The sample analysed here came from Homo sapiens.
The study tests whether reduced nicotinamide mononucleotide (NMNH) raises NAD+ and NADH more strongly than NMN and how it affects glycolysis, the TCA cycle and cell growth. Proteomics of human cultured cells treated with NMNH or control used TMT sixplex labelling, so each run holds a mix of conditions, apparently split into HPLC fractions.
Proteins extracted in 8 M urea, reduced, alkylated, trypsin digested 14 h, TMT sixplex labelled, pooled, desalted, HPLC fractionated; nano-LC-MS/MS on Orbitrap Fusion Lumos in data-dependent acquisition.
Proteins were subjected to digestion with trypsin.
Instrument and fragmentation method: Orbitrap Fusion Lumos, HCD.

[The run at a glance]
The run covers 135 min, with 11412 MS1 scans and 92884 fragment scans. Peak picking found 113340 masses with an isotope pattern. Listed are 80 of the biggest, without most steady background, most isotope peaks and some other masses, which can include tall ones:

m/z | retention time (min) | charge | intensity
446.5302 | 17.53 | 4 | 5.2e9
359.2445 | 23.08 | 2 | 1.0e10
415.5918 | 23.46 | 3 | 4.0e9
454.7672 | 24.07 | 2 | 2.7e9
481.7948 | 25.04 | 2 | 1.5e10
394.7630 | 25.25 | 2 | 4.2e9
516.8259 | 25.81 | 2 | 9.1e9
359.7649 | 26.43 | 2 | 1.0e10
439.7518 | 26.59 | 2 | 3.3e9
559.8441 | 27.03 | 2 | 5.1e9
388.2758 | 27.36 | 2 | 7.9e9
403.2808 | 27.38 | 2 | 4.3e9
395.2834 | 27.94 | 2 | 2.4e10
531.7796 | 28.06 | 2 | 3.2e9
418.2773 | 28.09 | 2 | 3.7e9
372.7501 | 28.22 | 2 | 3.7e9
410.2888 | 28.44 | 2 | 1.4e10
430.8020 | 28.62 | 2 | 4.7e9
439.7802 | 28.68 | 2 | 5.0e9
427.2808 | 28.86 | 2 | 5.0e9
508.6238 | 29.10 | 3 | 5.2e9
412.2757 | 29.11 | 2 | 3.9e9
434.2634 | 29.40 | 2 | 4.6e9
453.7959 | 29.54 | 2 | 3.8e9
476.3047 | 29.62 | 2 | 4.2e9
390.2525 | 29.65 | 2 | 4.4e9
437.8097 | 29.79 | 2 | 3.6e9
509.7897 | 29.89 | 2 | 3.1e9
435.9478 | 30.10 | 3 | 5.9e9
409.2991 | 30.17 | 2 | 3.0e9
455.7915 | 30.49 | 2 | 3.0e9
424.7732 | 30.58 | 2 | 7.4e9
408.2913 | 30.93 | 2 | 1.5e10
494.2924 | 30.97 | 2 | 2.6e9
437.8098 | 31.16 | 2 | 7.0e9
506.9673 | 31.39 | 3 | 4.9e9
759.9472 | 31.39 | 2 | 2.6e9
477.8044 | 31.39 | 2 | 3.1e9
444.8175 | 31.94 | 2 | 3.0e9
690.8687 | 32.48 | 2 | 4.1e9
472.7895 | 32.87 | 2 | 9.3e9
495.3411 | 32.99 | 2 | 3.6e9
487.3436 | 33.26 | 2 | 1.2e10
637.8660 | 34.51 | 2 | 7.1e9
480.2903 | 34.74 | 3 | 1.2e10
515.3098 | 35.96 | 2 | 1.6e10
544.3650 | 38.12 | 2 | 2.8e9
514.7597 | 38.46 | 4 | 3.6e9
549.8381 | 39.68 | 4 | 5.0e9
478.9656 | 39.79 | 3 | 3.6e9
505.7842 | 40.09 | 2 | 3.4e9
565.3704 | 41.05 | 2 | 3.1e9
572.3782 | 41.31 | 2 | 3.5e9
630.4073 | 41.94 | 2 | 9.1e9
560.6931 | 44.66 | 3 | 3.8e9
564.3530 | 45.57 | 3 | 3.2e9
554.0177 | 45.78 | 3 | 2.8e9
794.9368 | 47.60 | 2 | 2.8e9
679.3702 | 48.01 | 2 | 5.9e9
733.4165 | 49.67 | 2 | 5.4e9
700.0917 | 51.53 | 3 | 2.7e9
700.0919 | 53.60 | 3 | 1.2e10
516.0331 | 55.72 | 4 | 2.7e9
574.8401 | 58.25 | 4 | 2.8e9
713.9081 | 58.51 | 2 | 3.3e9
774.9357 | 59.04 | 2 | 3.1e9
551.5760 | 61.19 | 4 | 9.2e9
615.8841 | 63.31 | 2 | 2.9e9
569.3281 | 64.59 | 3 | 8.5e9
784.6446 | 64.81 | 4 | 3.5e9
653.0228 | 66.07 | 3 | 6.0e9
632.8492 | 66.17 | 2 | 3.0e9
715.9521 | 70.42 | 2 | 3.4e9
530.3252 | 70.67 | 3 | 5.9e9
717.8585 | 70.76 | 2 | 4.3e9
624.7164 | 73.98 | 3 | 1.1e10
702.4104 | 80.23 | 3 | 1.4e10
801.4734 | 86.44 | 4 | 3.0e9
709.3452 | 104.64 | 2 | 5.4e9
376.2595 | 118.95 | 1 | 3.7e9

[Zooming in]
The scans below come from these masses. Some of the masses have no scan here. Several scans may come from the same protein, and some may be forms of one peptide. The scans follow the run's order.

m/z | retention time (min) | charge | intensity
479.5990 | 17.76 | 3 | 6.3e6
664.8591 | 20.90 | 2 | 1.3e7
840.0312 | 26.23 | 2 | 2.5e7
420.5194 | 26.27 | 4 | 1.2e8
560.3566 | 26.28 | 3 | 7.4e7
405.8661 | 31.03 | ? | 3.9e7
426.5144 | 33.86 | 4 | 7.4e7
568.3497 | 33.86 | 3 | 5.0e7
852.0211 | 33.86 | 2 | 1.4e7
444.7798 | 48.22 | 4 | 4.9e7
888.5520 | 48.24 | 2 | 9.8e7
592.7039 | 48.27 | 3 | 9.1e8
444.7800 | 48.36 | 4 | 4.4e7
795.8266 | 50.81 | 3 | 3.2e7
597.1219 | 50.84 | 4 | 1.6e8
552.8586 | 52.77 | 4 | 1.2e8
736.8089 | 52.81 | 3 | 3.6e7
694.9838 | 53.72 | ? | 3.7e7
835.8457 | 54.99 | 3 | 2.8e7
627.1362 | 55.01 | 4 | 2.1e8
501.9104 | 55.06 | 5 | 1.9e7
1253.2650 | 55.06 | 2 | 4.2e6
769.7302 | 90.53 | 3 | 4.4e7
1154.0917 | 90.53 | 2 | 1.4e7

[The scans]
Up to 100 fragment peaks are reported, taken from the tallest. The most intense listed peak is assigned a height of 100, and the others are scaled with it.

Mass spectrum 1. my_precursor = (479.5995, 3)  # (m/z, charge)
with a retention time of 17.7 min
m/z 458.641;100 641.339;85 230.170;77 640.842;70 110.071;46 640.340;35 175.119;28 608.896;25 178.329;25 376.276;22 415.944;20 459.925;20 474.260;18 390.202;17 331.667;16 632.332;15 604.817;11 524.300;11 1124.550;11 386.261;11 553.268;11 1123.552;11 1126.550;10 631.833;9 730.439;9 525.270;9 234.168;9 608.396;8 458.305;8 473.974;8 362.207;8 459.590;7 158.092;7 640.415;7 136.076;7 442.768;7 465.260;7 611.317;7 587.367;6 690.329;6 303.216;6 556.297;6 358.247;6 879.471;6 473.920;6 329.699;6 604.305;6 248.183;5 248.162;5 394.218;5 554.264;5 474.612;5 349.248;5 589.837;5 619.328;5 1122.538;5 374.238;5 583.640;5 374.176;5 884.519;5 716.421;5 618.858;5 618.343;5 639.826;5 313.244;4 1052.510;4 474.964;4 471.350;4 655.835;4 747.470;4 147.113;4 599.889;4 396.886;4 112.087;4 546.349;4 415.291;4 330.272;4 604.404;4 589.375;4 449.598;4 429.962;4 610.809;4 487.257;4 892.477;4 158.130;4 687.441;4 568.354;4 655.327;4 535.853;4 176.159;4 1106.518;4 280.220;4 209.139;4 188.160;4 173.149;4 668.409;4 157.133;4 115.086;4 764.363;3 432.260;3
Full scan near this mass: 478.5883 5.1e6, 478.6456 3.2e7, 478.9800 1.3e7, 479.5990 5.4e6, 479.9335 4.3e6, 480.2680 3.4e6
Peak identities:
- y1 +R, 175.119
- y5, 747.470
- y5^2, 374.238
- y6 +H, 884.519
- y6^2, 442.768
- y7^2 +Y, 524.300
- b1 +(tmt)-C(cam), 390.202
- b2 +Y, 553.268
- b3 +H, 690.329
- b4^2 +G, 374.176
- b7^2 +K(tmt)TG, 631.833
- y1-17, 158.092
- y5-17, 730.439
- a1, 362.207
- a2, 525.270
- precursor-17^3, 473.920
- Imm-H, 110.071
- Imm-R-17, 112.087
- Imm-Y, 136.076
- whole tag, 230.170
- b7^2 13C, 632.332
Rank 1: (tmt)-C(cam)YHGK(tmt)TGR
Certainty: near certain, 99%
Could also be: n/a

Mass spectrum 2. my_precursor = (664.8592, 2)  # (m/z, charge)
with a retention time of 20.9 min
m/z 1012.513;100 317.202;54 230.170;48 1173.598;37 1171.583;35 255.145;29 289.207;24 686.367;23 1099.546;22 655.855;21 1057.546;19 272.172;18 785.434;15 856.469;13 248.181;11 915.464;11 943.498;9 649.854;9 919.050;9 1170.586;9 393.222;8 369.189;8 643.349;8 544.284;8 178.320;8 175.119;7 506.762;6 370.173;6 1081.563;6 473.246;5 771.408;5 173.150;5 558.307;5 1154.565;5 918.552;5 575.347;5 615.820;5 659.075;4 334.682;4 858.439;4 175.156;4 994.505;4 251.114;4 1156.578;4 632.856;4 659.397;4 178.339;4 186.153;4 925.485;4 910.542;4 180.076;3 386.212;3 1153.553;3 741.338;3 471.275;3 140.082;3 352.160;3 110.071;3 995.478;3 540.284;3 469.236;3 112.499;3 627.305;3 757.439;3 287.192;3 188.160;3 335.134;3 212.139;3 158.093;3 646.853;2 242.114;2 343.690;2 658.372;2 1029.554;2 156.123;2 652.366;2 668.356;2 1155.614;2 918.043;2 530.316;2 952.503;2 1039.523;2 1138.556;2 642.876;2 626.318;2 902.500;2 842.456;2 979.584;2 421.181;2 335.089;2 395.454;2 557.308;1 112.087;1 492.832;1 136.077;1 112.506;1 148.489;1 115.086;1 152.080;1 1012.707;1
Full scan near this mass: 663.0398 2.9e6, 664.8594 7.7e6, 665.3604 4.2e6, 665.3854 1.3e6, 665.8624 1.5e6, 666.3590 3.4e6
Peak identities:
- y1 +R, 175.119
- y2 +P, 272.172
- y3 +N, 386.212
- y4 +S, 473.246
- y5 +A, 544.284
- y6 +V, 643.349
- y7 +Q, 771.408
- y8 +S, 858.439
- y9 +G, 915.464
- y10 +P, 1012.513
- y10^2, 506.762
- b1 +(tmt)-S, 317.202
- b3 +PG, 471.275
- b4 +S, 558.307
- b5 +Q, 686.367
- b6 +V, 785.434
- b7 +A, 856.469
- b8 +S, 943.498
- b9 +N, 1057.546
- y1-17, 158.093
- y2-17, 255.145
- y3-17, 369.189
- y6-17, 626.318
- y10-18, 994.505
- y10-17, 995.478
- b5-18, 668.356
- b8-18, 925.485
- b9-18, 1039.523
- a1, 289.207
- a4, 530.316
- a5, 658.372
- a6, 757.439
- a9, 1029.554
- precursor-18^2, 655.855
- internal PGS, 242.114
- internal PGSQ, 370.173
- internal PGSQV, 469.236
- Imm-R-17, 112.087
- whole tag, 230.170
Rank 1: (tmt)-SPGSQVASNPR
Certainty: near certain, 99%
Could also be: n/a

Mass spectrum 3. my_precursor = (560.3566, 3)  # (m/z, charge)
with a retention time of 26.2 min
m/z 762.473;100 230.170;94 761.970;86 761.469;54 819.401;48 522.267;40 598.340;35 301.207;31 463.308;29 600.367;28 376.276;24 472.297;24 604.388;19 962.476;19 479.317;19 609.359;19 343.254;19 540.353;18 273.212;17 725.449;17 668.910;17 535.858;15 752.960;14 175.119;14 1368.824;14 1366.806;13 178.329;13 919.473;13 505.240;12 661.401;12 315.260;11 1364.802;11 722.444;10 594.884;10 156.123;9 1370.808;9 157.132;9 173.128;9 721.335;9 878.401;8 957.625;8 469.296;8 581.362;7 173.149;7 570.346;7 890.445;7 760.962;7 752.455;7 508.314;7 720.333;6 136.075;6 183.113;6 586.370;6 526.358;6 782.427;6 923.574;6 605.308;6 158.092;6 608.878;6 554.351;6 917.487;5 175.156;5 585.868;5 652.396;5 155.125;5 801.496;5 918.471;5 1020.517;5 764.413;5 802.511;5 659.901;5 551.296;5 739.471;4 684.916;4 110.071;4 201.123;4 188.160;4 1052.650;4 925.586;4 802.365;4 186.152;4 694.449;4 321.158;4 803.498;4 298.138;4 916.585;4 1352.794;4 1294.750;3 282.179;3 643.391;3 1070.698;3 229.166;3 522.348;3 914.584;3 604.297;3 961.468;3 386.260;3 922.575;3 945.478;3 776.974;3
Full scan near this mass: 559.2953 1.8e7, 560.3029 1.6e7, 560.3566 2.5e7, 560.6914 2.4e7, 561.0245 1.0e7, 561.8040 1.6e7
Peak identities:
- y1 +K(tmt), 376.276
- y2 +S, 463.308
- y3 +H, 600.367
- y4 +K(tmt), 957.625
- y4^2, 479.317
- y5^2 +I, 535.858
- y6^2 +H, 604.388
- y7^2 +E, 668.910
- b1 +(tmt)-I, 343.254
- b2 +E, 472.297
- b3 +H, 609.359
- b4 +I, 722.444
- b5^2 +K(tmt), 540.353
- b6^2 +H, 608.878
- b7^2 +S, 652.396
- y7-18^2, 659.901
- b7-18^2, 643.391
- a1, 315.260
- a3, 581.362
- a4, 694.449
- precursor-18^3, 554.351
- Imm-H, 110.071
- whole tag, 230.170
Rank 1: (tmt)-IEHIK(tmt)HSK(tmt)
Certainty: near certain, 99%
Could also be: n/a

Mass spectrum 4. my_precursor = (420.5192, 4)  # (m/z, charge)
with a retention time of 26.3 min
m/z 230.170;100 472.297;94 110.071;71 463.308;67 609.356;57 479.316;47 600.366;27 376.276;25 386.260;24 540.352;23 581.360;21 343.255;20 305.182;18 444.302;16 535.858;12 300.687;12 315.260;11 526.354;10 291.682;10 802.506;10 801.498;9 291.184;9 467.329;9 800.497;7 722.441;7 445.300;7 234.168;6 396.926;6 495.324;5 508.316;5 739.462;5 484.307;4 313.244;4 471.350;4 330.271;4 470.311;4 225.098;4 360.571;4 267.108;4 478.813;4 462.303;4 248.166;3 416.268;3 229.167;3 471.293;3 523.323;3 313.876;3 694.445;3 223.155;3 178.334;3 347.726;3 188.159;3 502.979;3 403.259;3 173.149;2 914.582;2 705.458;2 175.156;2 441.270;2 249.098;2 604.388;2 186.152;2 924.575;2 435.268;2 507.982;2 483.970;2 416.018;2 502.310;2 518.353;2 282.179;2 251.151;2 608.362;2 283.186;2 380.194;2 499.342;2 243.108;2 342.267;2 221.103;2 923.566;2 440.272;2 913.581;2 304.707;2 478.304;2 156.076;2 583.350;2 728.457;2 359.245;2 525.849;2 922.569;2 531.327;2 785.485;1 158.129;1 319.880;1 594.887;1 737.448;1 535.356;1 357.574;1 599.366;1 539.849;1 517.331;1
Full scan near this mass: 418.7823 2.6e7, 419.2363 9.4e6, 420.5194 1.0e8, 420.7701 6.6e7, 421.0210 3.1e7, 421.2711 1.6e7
The same neutral mass as scan 3, in a different charge state and at about the same time. The peaks in common include scan 3's b4, b5^2, y1, y2, y3, y4^2, y5^2 and y6^2.
Peak identities:
- y1 +K(tmt), 376.276
- y2 +S, 463.308
- y3 +H, 600.366
- y3^2, 300.687
- y4^2 +K(tmt), 479.316
- y4^3, 319.880
- y5^2 +I, 535.858
- y5^3, 357.574
- y6^2 +H, 604.388
- y6^3, 403.259
- b1 +(tmt)-I, 343.255
- b2 +E, 472.297
- b3 +H, 609.356
- b3^2, 305.182
- b4 +I, 722.441
- b5^2 +K(tmt), 540.352
- b5^3, 360.571
- b7^3 +HS, 435.268
- y1-17, 359.245
- y2-18, 445.300
- y2-18^2, 223.155
- y3-18^2, 291.682
- y4-18^2, 470.311
- a1, 315.260
- a2, 444.302
- a3, 581.360
- a4, 694.445
- precursor-18^4, 416.018
- precursor-17^4, 416.268
- internal HS, 225.098
- internal EH-18, 249.098
- internal HI, 251.151
- internal EH, 267.108
- internal EHI, 380.194
- internal K(tmt)H-28, 467.329
- internal IK(tmt), 471.350
- internal K(tmt)H, 495.324
- internal EHIK(tmt), 737.448
- Imm-H, 110.071
- whole tag, 230.170
Rank 1: (tmt)-IEHIK(tmt)HSK(tmt)
Certainty: near certain, 99%
Could also be: n/a

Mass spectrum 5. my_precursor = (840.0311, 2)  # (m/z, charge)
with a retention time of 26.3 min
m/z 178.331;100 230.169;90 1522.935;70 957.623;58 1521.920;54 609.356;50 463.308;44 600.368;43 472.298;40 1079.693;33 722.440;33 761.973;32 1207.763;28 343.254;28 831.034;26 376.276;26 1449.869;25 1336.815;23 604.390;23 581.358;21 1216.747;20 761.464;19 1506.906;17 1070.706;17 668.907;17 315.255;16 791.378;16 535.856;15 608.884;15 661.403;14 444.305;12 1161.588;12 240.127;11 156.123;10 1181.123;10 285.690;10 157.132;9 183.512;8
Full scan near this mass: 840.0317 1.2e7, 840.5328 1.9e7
The same neutral mass as scan 4, at another charge and at about the same time. The peaks in common include scan 4's b2, b3, b4, y1, y2, y3, y5^2 and y6^2.
Peak identities:
- y1 +K(tmt), 376.276
- y2 +S, 463.308
- y3 +H, 600.368
- y4 +K(tmt), 957.623
- y5 +I, 1070.706
- y5^2, 535.856
- y6 +H, 1207.763
- y6^2, 604.390
- y7 +E, 1336.815
- y7^2, 668.907
- b1 +(tmt)-I, 343.254
- b2 +E, 472.298
- b3 +H, 609.356
- b4 +I, 722.440
- b5 +K(tmt), 1079.693
- b6 +H, 1216.747
- b6^2, 608.884
- a1, 315.255
- a2, 444.305
- a3, 581.358
- precursor-18^2, 831.034
- whole tag, 230.169
Rank 1: (tmt)-IEHIK(tmt)HSK(tmt)
Certainty: near certain, 99%
Could also be: n/a

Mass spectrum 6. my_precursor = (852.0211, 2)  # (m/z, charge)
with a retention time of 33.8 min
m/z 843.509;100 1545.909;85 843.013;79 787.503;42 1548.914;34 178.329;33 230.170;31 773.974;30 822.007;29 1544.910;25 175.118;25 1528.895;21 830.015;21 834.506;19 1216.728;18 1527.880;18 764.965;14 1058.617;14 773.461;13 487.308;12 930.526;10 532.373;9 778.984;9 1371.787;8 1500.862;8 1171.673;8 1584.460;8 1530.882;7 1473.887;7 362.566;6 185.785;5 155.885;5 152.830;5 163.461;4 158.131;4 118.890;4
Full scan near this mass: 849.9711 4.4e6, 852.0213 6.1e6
Peak identities:
- y1 +R, 175.118
- y2 +K(tmt), 532.373
- y8, 1216.728
- y9^2 +K(tmt), 787.503
- b2 +EK(tmt), 487.308
- b6, 930.526
- b8 +QL, 1171.673
- b9 +K(tmt), 1528.895
- b9^2, 764.965
- y9-17^2, 778.984
- precursor-18^2, 843.013
- precursor-17^2, 843.509
- whole tag, 230.170
Rank 1: EK(tmt)GTWVQLK(tmt)R
Certainty: near certain, 98%
Could also be: n/a

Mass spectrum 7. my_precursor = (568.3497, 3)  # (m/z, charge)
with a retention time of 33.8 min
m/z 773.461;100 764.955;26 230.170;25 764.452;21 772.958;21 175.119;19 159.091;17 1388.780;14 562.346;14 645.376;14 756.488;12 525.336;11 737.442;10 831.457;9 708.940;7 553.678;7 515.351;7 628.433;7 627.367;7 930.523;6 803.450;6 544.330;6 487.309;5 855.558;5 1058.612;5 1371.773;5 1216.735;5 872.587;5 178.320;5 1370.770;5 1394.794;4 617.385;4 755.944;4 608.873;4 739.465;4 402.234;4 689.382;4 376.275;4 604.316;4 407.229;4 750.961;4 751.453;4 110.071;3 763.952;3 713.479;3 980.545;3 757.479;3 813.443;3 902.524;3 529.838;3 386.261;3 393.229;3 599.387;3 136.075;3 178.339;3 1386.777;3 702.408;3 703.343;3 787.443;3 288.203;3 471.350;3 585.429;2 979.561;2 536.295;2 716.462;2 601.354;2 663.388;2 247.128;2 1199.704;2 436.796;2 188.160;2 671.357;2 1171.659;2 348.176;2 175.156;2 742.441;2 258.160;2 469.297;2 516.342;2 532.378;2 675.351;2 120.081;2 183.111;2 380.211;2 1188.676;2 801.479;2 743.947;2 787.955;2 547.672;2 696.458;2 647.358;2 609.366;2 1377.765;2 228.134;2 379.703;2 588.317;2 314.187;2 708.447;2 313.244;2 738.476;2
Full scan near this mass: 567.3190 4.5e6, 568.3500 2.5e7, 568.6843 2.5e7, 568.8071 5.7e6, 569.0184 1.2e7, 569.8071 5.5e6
Same neutral mass as scan 6, at another charge and at about the same time. The peaks in common include scan 6's b2, b6, b8, y1, y2 and y8.
Peak identities:
- y1 +R, 175.119
- y2 +K(tmt), 532.378
- y5 +VQL, 872.587
- y5^2, 436.796
- y6^2 +W, 529.838
- y8 +GT, 1216.735
- y8^2, 608.873
- y9^3 +K(tmt), 525.336
- b2 +EK(tmt), 487.309
- b3 +G, 544.330
- b4 +T, 645.376
- b5 +W, 831.457
- b6 +V, 930.523
- b8 +QL, 1171.659
- y2-17, 515.351
- y3-17, 628.433
- y4-17, 756.488
- y5-17, 855.558
- y8-17, 1199.704
- b2-18, 469.297
- b4-18, 627.367
- b4-18^2, 314.187
- b5-18, 813.443
- b5-18^2, 407.229
- a4, 617.385
- a6, 902.524
- precursor-18^3, 562.346
- internal K(tmt)GTW, 702.408
- Imm-W, 159.091
- whole tag, 230.170
Rank 1: EK(tmt)GTWVQLK(tmt)R
Certainty: near certain, 99%
Could also be: n/a

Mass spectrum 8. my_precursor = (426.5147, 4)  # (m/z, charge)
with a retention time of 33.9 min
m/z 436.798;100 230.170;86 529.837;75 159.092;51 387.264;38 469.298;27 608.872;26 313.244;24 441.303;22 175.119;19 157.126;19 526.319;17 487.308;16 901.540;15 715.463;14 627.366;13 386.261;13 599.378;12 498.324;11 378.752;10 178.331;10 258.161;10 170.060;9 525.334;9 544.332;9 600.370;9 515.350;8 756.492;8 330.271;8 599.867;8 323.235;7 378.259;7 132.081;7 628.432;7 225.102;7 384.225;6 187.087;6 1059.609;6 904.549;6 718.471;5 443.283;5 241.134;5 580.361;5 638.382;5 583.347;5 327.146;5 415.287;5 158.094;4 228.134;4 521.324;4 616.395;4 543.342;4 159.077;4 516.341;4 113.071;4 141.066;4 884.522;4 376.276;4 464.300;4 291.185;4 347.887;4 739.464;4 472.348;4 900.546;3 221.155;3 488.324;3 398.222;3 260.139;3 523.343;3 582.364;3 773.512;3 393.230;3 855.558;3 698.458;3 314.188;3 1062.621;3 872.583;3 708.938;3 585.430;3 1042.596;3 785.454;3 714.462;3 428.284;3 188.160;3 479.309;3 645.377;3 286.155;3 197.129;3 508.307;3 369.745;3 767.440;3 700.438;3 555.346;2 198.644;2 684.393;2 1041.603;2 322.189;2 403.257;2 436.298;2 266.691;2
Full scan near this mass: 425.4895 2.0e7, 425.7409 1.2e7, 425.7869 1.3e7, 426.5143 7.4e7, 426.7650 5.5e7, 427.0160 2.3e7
Same neutral mass as scan 7, at another charge and at about the same time. The peaks in common include that scan's b3, b4, y1, y5, y5^2, y6^2, y8^2 and y9^3.
Peak identities:
- y1 +R, 175.119
- y2^2 +K(tmt), 266.691
- y3^2 +L, 323.235
- y4^2 +Q, 387.264
- y5 +V, 872.583
- y5^2, 436.798
- y6^2 +W, 529.837
- y7^2 +T, 580.361
- y8^2 +G, 608.872
- y9^3 +K(tmt), 525.334
- b2 +EK(tmt), 487.308
- b3 +G, 544.332
- b4 +T, 645.377
- y1-17, 158.094
- y2-17, 515.350
- y3-17, 628.432
- y4-17, 756.492
- y4-17^2, 378.752
- y5-17, 855.558
- y5-17^2, 428.284
- y6-17^2, 521.324
- y8-18^2, 599.867
- b2-18, 469.298
- b3-18, 526.319
- b4-18, 627.366
- b4-18^2, 314.188
- internal GT-18, 141.066
- internal GT, 159.077
- internal VQ, 228.134
- internal WV-28, 258.161
- internal WV, 286.155
- internal K(tmt)G, 415.287
- Imm-W, 159.092
- whole tag, 230.170
- y8-18^2 13C, 600.370
Rank 1: EK(tmt)GTWVQLK(tmt)R
Certainty: near certain, 99%
Could also be: n/a

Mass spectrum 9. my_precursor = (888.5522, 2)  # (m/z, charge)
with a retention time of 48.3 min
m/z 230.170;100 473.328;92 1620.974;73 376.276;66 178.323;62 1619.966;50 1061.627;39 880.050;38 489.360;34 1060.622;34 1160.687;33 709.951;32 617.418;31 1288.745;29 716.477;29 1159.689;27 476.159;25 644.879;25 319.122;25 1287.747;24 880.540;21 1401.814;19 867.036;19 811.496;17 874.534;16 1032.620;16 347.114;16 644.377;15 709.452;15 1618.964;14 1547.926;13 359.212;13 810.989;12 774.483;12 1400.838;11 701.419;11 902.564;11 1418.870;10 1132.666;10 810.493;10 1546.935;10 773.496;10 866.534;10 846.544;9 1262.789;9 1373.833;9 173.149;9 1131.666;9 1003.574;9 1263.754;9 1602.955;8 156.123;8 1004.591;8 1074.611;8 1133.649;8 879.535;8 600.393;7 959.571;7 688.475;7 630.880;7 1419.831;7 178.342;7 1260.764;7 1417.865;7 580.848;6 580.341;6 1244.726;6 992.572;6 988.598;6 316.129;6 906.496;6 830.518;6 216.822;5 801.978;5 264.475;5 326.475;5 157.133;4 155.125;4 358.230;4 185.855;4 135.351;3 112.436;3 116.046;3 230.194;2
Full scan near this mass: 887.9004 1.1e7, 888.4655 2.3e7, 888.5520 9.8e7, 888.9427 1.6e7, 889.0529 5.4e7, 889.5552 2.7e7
Peak identities:
- y1 +K(tmt), 376.276
- y2 +L, 489.360
- y3 +Q, 617.418
- y5 +WV, 902.564
- y8^2 +K(tmt)GT, 709.452
- b1 +(tmt)-E, 359.212
- b2 +K(tmt), 716.477
- b3 +G, 773.496
- b4 +T, 874.534
- b5 +W, 1060.622
- b6 +V, 1159.689
- b6^2, 580.341
- b7 +Q, 1287.747
- b7^2, 644.377
- b8 +L, 1400.838
- y3-17, 600.393
- a2, 688.475
- a4, 846.544
- a5, 1032.620
- precursor-17^2, 880.050
- whole tag, 230.170
- b5 13C, 1061.627
- b6 13C, 1160.687
- b7 13C, 1288.745
Rank 1: (tmt)-EK(tmt)GTWVQLK(tmt)
Certainty: near certain, 99%
Could also be: n/a

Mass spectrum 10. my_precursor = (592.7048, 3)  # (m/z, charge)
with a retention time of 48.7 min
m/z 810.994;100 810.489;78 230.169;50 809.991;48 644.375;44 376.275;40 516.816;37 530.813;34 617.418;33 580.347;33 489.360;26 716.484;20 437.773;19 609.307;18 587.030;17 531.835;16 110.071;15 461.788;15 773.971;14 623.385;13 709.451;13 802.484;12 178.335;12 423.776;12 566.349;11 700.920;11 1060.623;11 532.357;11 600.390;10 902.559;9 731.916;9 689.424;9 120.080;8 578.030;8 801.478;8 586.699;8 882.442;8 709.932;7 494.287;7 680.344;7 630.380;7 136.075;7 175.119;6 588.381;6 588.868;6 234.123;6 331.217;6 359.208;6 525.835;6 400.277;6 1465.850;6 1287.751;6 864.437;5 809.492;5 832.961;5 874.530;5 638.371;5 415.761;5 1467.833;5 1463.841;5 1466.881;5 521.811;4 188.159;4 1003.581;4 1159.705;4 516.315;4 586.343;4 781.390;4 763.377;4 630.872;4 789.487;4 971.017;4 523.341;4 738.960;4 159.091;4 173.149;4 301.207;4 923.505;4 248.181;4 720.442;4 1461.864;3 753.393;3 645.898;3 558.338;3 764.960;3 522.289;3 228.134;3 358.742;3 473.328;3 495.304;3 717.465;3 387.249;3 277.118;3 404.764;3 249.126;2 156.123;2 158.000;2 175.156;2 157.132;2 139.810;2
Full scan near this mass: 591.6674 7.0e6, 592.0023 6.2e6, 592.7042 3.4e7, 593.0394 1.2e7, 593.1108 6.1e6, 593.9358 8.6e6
The same neutral mass as scan 9, in a different charge state and at about the same time. Recurring here: that scan's b6^2, b7, b7^2, y1, y2, y3, y5 and y8^2.
Peak identities:
- y1 +K(tmt), 376.275
- y2 +L, 489.360
- y3 +Q, 617.418
- y5 +WV, 902.559
- y8^2 +K(tmt)GT, 709.451
- b1 +(tmt)-E, 359.208
- b2^2 +K(tmt), 358.742
- b3^2 +G, 387.249
- b4 +T, 874.530
- b4^2, 437.773
- b5 +W, 1060.623
- b5^2, 530.813
- b6^2 +V, 580.347
- b7 +Q, 1287.751
- b7^2, 644.375
- b8^2 +L, 700.920
- y3-17, 600.390
- b5-18^2, 521.811
- a1, 331.217
- precursor-18^3, 586.699
- precursor-17^3, 587.030
- Imm-W, 159.091
- whole tag, 230.169
Rank 1: (tmt)-EK(tmt)GTWVQLK(tmt)
Certainty: near certain, 99%
Could also be: n/a

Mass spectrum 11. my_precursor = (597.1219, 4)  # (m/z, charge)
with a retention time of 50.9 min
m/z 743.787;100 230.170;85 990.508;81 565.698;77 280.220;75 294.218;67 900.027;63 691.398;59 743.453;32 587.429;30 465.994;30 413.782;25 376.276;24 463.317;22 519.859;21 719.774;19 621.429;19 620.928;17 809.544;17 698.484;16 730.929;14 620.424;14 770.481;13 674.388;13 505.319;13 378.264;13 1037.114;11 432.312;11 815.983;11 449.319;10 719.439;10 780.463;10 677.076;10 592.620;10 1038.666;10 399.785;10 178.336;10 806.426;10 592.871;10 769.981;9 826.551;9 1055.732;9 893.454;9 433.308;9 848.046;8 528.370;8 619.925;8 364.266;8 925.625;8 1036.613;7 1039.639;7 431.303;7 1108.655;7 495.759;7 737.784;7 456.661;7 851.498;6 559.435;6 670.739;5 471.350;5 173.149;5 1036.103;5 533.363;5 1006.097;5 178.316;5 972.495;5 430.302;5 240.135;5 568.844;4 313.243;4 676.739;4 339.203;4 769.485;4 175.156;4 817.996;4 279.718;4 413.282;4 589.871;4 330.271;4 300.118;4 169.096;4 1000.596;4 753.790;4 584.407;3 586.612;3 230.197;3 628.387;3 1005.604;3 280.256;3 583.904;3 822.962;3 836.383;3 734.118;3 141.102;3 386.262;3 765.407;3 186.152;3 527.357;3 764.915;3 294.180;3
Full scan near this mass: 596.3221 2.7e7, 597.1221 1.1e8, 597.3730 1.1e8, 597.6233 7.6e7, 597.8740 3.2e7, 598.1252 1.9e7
Peak identities:
- y1 +K(tmt), 376.276
- y2 +E, 505.319
- y3 +W, 691.398
- y4 +D, 806.426
- y5 +S, 893.454
- y6 +P, 990.508
- y6^2, 495.759
- y7^2 +K(tmt), 674.388
- y8^2 +L, 730.929
- y9^2 +V, 780.463
- y10^2 +A, 815.983
- y11^2 +A, 851.498
- y12^2 +P, 900.027
- b1 +(tmt)-K(tmt), 587.429
- b1^2, 294.218
- b3^2 +PA, 378.264
- b4 +A, 826.551
- b4^2, 413.782
- b5 +V, 925.625
- b5^2, 463.317
- b6^2 +L, 519.859
- b7^2 +K(tmt), 698.484
- b7^3, 465.994
- b9^3 +PS, 527.357
- b10^2 +D, 848.046
- b10^3, 565.698
- b12^2 +WE, 1005.604
- b12^3, 670.739
- y6-18, 972.495
- a1, 559.435
- precursor-18^4, 592.620
- precursor-17^4, 592.871
- internal PA-28, 141.102
- internal PA, 169.096
- internal PAA, 240.135
- internal PSD, 300.118
- internal PAAV, 339.203
- internal LK(tmt), 471.350
- internal PAAVLK(tmt), 809.544
- whole tag, 230.170
- b12^2 13C, 1006.097
Rank 1: (tmt)-K(tmt)PAAVLK(tmt)PSDWEK(tmt)
Certainty: near certain, 99%
Could also be: n/a

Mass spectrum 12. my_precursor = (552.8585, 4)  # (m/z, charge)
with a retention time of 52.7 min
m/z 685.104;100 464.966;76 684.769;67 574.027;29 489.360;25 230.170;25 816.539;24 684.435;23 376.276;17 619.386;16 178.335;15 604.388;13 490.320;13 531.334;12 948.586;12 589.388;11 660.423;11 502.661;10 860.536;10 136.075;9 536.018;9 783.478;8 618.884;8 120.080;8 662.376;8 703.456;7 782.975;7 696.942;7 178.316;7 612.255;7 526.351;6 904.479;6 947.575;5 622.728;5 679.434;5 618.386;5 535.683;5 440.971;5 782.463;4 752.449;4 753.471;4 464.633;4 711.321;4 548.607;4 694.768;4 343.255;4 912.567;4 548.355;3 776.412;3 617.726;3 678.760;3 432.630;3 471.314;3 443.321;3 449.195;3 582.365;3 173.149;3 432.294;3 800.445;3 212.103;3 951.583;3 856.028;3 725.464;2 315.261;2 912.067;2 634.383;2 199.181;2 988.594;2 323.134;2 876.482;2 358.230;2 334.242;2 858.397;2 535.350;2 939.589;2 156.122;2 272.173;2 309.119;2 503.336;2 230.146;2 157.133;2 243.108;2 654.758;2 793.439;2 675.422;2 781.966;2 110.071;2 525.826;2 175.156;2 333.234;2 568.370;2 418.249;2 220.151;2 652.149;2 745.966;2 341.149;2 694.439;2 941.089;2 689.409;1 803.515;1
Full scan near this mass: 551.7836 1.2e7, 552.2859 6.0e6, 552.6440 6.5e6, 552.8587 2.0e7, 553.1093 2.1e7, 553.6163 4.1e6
Peak identities:
- y1 +K(tmt), 376.276
- y2 +I, 489.360
- y3 +D, 604.388
- y4 +V, 703.456
- y5 +I, 816.539
- y7 +GD, 988.594
- y9^3 +K(tmt)K(tmt), 568.370
- y10^3 +Y, 622.728
- b1 +(tmt)-I, 343.255
- b3^2 +YK(tmt), 432.294
- b6^2 +K(tmt)GD, 696.942
- b6^3, 464.966
- b7^3 +I, 502.661
- b8^3 +V, 535.683
- b9^2 +D, 860.536
- b9^3, 574.027
- a1, 315.261
- precursor-18^4, 548.355
- precursor-17^4, 548.607
- Imm-Y, 136.075
- whole tag, 230.170
Rank 1: (tmt)-IYK(tmt)K(tmt)GDIVDIK(tmt)
Certainty: near certain, 99%
Could also be: n/a

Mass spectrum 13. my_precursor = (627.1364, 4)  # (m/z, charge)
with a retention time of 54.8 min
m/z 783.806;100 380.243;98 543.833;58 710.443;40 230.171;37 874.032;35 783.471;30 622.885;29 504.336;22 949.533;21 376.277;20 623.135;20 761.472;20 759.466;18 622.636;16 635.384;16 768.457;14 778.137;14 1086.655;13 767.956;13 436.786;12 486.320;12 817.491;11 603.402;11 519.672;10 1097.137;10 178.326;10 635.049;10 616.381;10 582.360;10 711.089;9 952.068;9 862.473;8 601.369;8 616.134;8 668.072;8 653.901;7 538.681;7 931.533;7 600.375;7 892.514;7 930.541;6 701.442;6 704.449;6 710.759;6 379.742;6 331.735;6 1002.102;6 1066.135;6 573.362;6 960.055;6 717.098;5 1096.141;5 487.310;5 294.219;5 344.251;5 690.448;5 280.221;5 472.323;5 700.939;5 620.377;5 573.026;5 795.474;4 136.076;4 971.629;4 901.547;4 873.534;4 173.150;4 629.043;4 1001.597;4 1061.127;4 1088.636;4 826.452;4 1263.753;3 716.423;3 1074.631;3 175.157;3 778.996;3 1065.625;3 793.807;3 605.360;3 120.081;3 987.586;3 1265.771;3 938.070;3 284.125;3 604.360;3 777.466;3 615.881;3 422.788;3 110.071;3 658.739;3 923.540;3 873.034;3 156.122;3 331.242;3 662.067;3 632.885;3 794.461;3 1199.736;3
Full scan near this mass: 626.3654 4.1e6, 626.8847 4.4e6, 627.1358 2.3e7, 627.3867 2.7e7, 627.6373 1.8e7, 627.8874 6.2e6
Peak identities:
- y1 +K(tmt), 376.277
- y2 +Q, 504.336
- y3 +V, 603.402
- y4 +T, 704.449
- y5 +G, 761.472
- y6 +M, 892.514
- y7 +G, 949.533
- y8^2 +K(tmt), 653.901
- y9^2 +I, 710.443
- y10^2 +D, 767.956
- y11^2 +V, 817.491
- y12^2 +I, 874.032
- y14^2 +GD, 960.055
- b1^2 +(tmt)-K(tmt), 294.219
- b3^2 +GD, 380.243
- b4^2 +I, 436.786
- b5 +V, 971.629
- b5^2, 486.320
- b6 +D, 1086.655
- b6^2, 543.833
- b7 +I, 1199.736
- b7^2, 600.375
- b8^2 +K(tmt), 778.996
- b8^3, 519.672
- b9^3 +G, 538.681
- b10^2 +M, 873.034
- b10^3, 582.360
- b11^2 +G, 901.547
- b11^3, 601.369
- b12^2 +T, 952.068
- b12^3, 635.049
- b13^2 +V, 1001.597
- b13^3, 668.072
- b14^2 +Q, 1065.625
- b14^3, 710.759
- y2-17, 487.310
- y9-18^2, 701.442
- precursor-18^4, 622.636
- precursor-17^4, 622.885
- whole tag, 230.171
- precursor-17^4 13C, 623.135
- b12^3 13C, 635.384
- b14^3 13C, 711.089
- y10^2 13C, 768.457
- b10^2 13C, 873.534
- b13^2 13C, 1002.102
- b14^2 13C, 1066.135
Rank 1: (tmt)-K(tmt)GDIVDIK(tmt)GMGTVQK(tmt)
Certainty: near certain, 99%
Could also be: n/a

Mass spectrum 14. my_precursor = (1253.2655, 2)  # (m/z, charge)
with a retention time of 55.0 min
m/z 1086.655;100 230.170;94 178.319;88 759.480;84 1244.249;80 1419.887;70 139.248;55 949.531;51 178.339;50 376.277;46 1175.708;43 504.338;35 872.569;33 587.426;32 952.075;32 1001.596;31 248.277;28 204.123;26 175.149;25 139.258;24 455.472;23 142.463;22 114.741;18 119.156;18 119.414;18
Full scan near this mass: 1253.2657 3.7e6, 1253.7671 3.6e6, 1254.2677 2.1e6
Same neutral mass as scan 13, at another charge and at about the same time. The peaks in common include scan 13's b6, b12^2, b13^2, y1, y2 and y7.
Peak identities:
- y1 +K(tmt), 376.277
- y2 +Q, 504.338
- y7, 949.531
- y9 +IK(tmt), 1419.887
- b1 +(tmt)-K(tmt), 587.426
- b3 +GD, 759.480
- b4 +I, 872.569
- b6 +VD, 1086.655
- b12^2, 952.075
- b13^2 +V, 1001.596
- precursor-18^2, 1244.249
- whole tag, 230.170
Rank 1: (tmt)-K(tmt)GDIVDIK(tmt)GMGTVQK(tmt)
Certainty: near certain, 99%
Could also be: n/a

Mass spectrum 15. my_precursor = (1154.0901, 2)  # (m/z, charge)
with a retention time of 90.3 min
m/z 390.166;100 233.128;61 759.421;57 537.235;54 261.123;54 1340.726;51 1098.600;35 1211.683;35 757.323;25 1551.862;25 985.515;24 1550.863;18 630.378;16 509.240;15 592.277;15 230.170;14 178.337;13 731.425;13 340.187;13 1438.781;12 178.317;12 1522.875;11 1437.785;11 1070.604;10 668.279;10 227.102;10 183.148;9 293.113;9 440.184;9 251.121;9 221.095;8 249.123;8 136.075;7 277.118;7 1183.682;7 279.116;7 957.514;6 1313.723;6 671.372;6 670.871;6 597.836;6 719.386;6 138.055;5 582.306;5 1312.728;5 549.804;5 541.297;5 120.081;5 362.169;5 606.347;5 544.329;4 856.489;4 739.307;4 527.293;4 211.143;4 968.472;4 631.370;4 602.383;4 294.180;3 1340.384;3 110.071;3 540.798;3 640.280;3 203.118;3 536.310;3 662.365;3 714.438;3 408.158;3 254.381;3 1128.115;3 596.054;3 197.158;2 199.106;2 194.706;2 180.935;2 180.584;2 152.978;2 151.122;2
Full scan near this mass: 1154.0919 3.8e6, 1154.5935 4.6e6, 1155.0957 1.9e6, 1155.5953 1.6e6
Peak identities:
- y2 +MA, 221.095
- y6, 757.323
- b4, 630.378
- b5 +E, 759.421
- b7 +PE, 985.515
- b8 +L, 1098.600
- b9 +L, 1211.683
- b9^2, 606.347
- b10 +E, 1340.726
- b10^2, 670.871
- b11 +P, 1437.785
- b11^2, 719.386
- b12 +I, 1550.863
- y6-18, 739.307
- b9-17^2, 597.836
- a4, 602.383
- a5, 731.425
- a8, 1070.604
- a9, 1183.682
- a10, 1312.728
- a12, 1522.875
- internal PEL, 340.187
- internal PYE, 390.166
- internal EFM, 408.158
- internal YEF, 440.184
- internal PYEF, 537.235
- internal GK(tmt)E, 544.329
- internal PYEFM, 668.279
- Imm-F, 120.081
- Imm-Y, 136.075
- whole tag, 230.170
- b10^2 13C, 671.372
- a10 13C, 1313.723
- b11 13C, 1438.781
- b12 13C, 1551.862
Rank 1: TNGK(tmt)EPELLEPIPYEFMA
Certainty: near certain, 99%
Could also be: n/a

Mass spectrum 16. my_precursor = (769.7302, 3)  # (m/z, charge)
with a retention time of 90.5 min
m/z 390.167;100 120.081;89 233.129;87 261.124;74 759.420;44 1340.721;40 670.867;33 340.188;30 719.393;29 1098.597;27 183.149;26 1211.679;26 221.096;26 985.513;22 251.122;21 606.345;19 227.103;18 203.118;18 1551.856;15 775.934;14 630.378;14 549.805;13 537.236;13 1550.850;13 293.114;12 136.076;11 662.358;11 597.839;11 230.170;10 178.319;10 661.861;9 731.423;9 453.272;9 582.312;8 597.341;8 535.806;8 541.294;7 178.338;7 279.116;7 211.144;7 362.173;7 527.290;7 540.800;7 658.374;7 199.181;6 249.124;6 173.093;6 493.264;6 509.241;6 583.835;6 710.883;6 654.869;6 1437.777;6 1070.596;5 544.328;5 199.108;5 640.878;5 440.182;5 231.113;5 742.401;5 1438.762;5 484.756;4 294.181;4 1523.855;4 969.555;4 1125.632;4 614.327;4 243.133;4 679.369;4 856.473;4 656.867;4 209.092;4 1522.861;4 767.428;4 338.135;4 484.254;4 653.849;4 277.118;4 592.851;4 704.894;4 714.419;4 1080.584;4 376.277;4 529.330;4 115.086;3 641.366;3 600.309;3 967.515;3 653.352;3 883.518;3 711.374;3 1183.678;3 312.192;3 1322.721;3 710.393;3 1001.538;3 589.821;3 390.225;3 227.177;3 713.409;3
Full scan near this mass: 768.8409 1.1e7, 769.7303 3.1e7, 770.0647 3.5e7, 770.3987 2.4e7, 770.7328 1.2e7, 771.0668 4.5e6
The same neutral mass as scan 15, at another charge and at about the same time. The peaks in common include that scan's b9, b9^2, b10, b10^2, b11, b11^2, b12 and y2.
Peak identities:
- y2 +MA, 221.096
- b4, 630.378
- b5 +E, 759.420
- b6 +P, 856.473
- b7 +E, 985.513
- b7^2, 493.264
- b8 +L, 1098.597
- b8^2, 549.805
- b9 +L, 1211.679
- b9^2, 606.345
- b10 +E, 1340.721
- b10^2, 670.867
- b11 +P, 1437.777
- b11^2, 719.393
- b12 +I, 1550.850
- b12^2, 775.934
- b7-18^2, 484.254
- b8-18, 1080.584
- b8-18^2, 540.800
- b8-17^2, 541.294
- b9-18^2, 597.341
- b10-18, 1322.721
- b10-18^2, 661.861
- b10-17^2, 662.358
- b11-18^2, 710.393
- b11-17^2, 710.883
- b12-17^2, 767.428
- a5, 731.423
- a12, 1522.861
- internal PI-28, 183.149
- internal EP-28, 199.108
- internal LL-28, 199.181
- internal EP-18, 209.092
- internal PI, 211.144
- internal EP, 227.103
- internal LL, 227.177
- internal PY-28, 233.129
- internal EL, 243.133
- internal EF-28, 249.124
- internal FM-28, 251.122
- internal PY, 261.124
- internal EF, 277.118
- internal FM, 279.116
- internal YE, 293.114
- internal PEL, 340.188
- internal PYE, 390.167
- internal YEF, 440.182
- internal PELL, 453.272
- internal NGK(tmt), 529.330
- internal PYEF, 537.236
- internal GK(tmt)E, 544.328
- internal PELLE, 582.312
- internal NGK(tmt)E, 658.374
- internal PELLEP, 679.369
- Imm-F, 120.081
- Imm-Y, 136.076
- whole tag, 230.170
- b7-18^2 13C, 484.756
- b9-18^2 13C, 597.839
- a12 13C, 1523.855
- b12 13C, 1551.856
Rank 1: TNGK(tmt)EPELLEPIPYEFMA
Certainty: near certain, 99%
Could also be: n/a

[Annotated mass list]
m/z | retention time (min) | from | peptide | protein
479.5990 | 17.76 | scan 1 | (tmt)-C(cam)YHGK(tmt)TGR | RPL21
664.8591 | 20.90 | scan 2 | (tmt)-SPGSQVASNPR | XRN2
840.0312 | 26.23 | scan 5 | (tmt)-IEHIK(tmt)HSK(tmt) | RPL21
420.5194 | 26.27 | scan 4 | (tmt)-IEHIK(tmt)HSK(tmt) | RPL21
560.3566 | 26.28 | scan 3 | (tmt)-IEHIK(tmt)HSK(tmt) | RPL21
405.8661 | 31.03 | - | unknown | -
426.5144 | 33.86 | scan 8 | EK(tmt)GTWVQLK(tmt)R | RPL21
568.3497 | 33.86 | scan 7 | EK(tmt)GTWVQLK(tmt)R | RPL21
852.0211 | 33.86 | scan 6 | EK(tmt)GTWVQLK(tmt)R | RPL21
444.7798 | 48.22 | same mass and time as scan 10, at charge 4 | (tmt)-EK(tmt)GTWVQLK(tmt) | RPL21
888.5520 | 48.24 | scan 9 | (tmt)-EK(tmt)GTWVQLK(tmt) | RPL21
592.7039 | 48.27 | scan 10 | (tmt)-EK(tmt)GTWVQLK(tmt) | RPL21
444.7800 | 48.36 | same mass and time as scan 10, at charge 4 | (tmt)-EK(tmt)GTWVQLK(tmt) | RPL21
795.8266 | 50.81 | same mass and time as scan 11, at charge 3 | (tmt)-K(tmt)PAAVLK(tmt)PSDWEK(tmt) | XRN2
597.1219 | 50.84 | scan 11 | (tmt)-K(tmt)PAAVLK(tmt)PSDWEK(tmt) | XRN2
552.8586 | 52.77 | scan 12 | (tmt)-IYK(tmt)K(tmt)GDIVDIK(tmt) | RPL21
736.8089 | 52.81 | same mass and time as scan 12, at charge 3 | (tmt)-IYK(tmt)K(tmt)GDIVDIK(tmt) | RPL21
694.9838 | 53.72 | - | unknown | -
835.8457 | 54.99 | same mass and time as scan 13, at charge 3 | (tmt)-K(tmt)GDIVDIK(tmt)GMGTVQK(tmt) | RPL21
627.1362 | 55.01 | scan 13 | (tmt)-K(tmt)GDIVDIK(tmt)GMGTVQK(tmt) | RPL21
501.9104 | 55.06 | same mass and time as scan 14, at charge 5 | (tmt)-K(tmt)GDIVDIK(tmt)GMGTVQK(tmt) | RPL21
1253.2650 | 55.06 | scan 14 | (tmt)-K(tmt)GDIVDIK(tmt)GMGTVQK(tmt) | RPL21
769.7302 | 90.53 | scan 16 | TNGK(tmt)EPELLEPIPYEFMA | RPL21
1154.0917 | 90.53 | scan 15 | TNGK(tmt)EPELLEPIPYEFMA | RPL21

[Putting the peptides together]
- Scans 1, 3, 4, 5, 6, 7, 8, 9, 10, 12, 13, 14, 15 and 16: 7 peptides of Large ribosomal subunit protein eL21 (RPL21, P46778). These scans cover residues 33-50, 56-63, 93-100, 121-130 and 143-160 of its 160 residues.
- Scans 2 and 11: 2 peptides of 5'-3' exoribonuclease 2 (XRN2, Q9H0D6). These scans cover residues 448-458 and 776-788 of its 950 residues.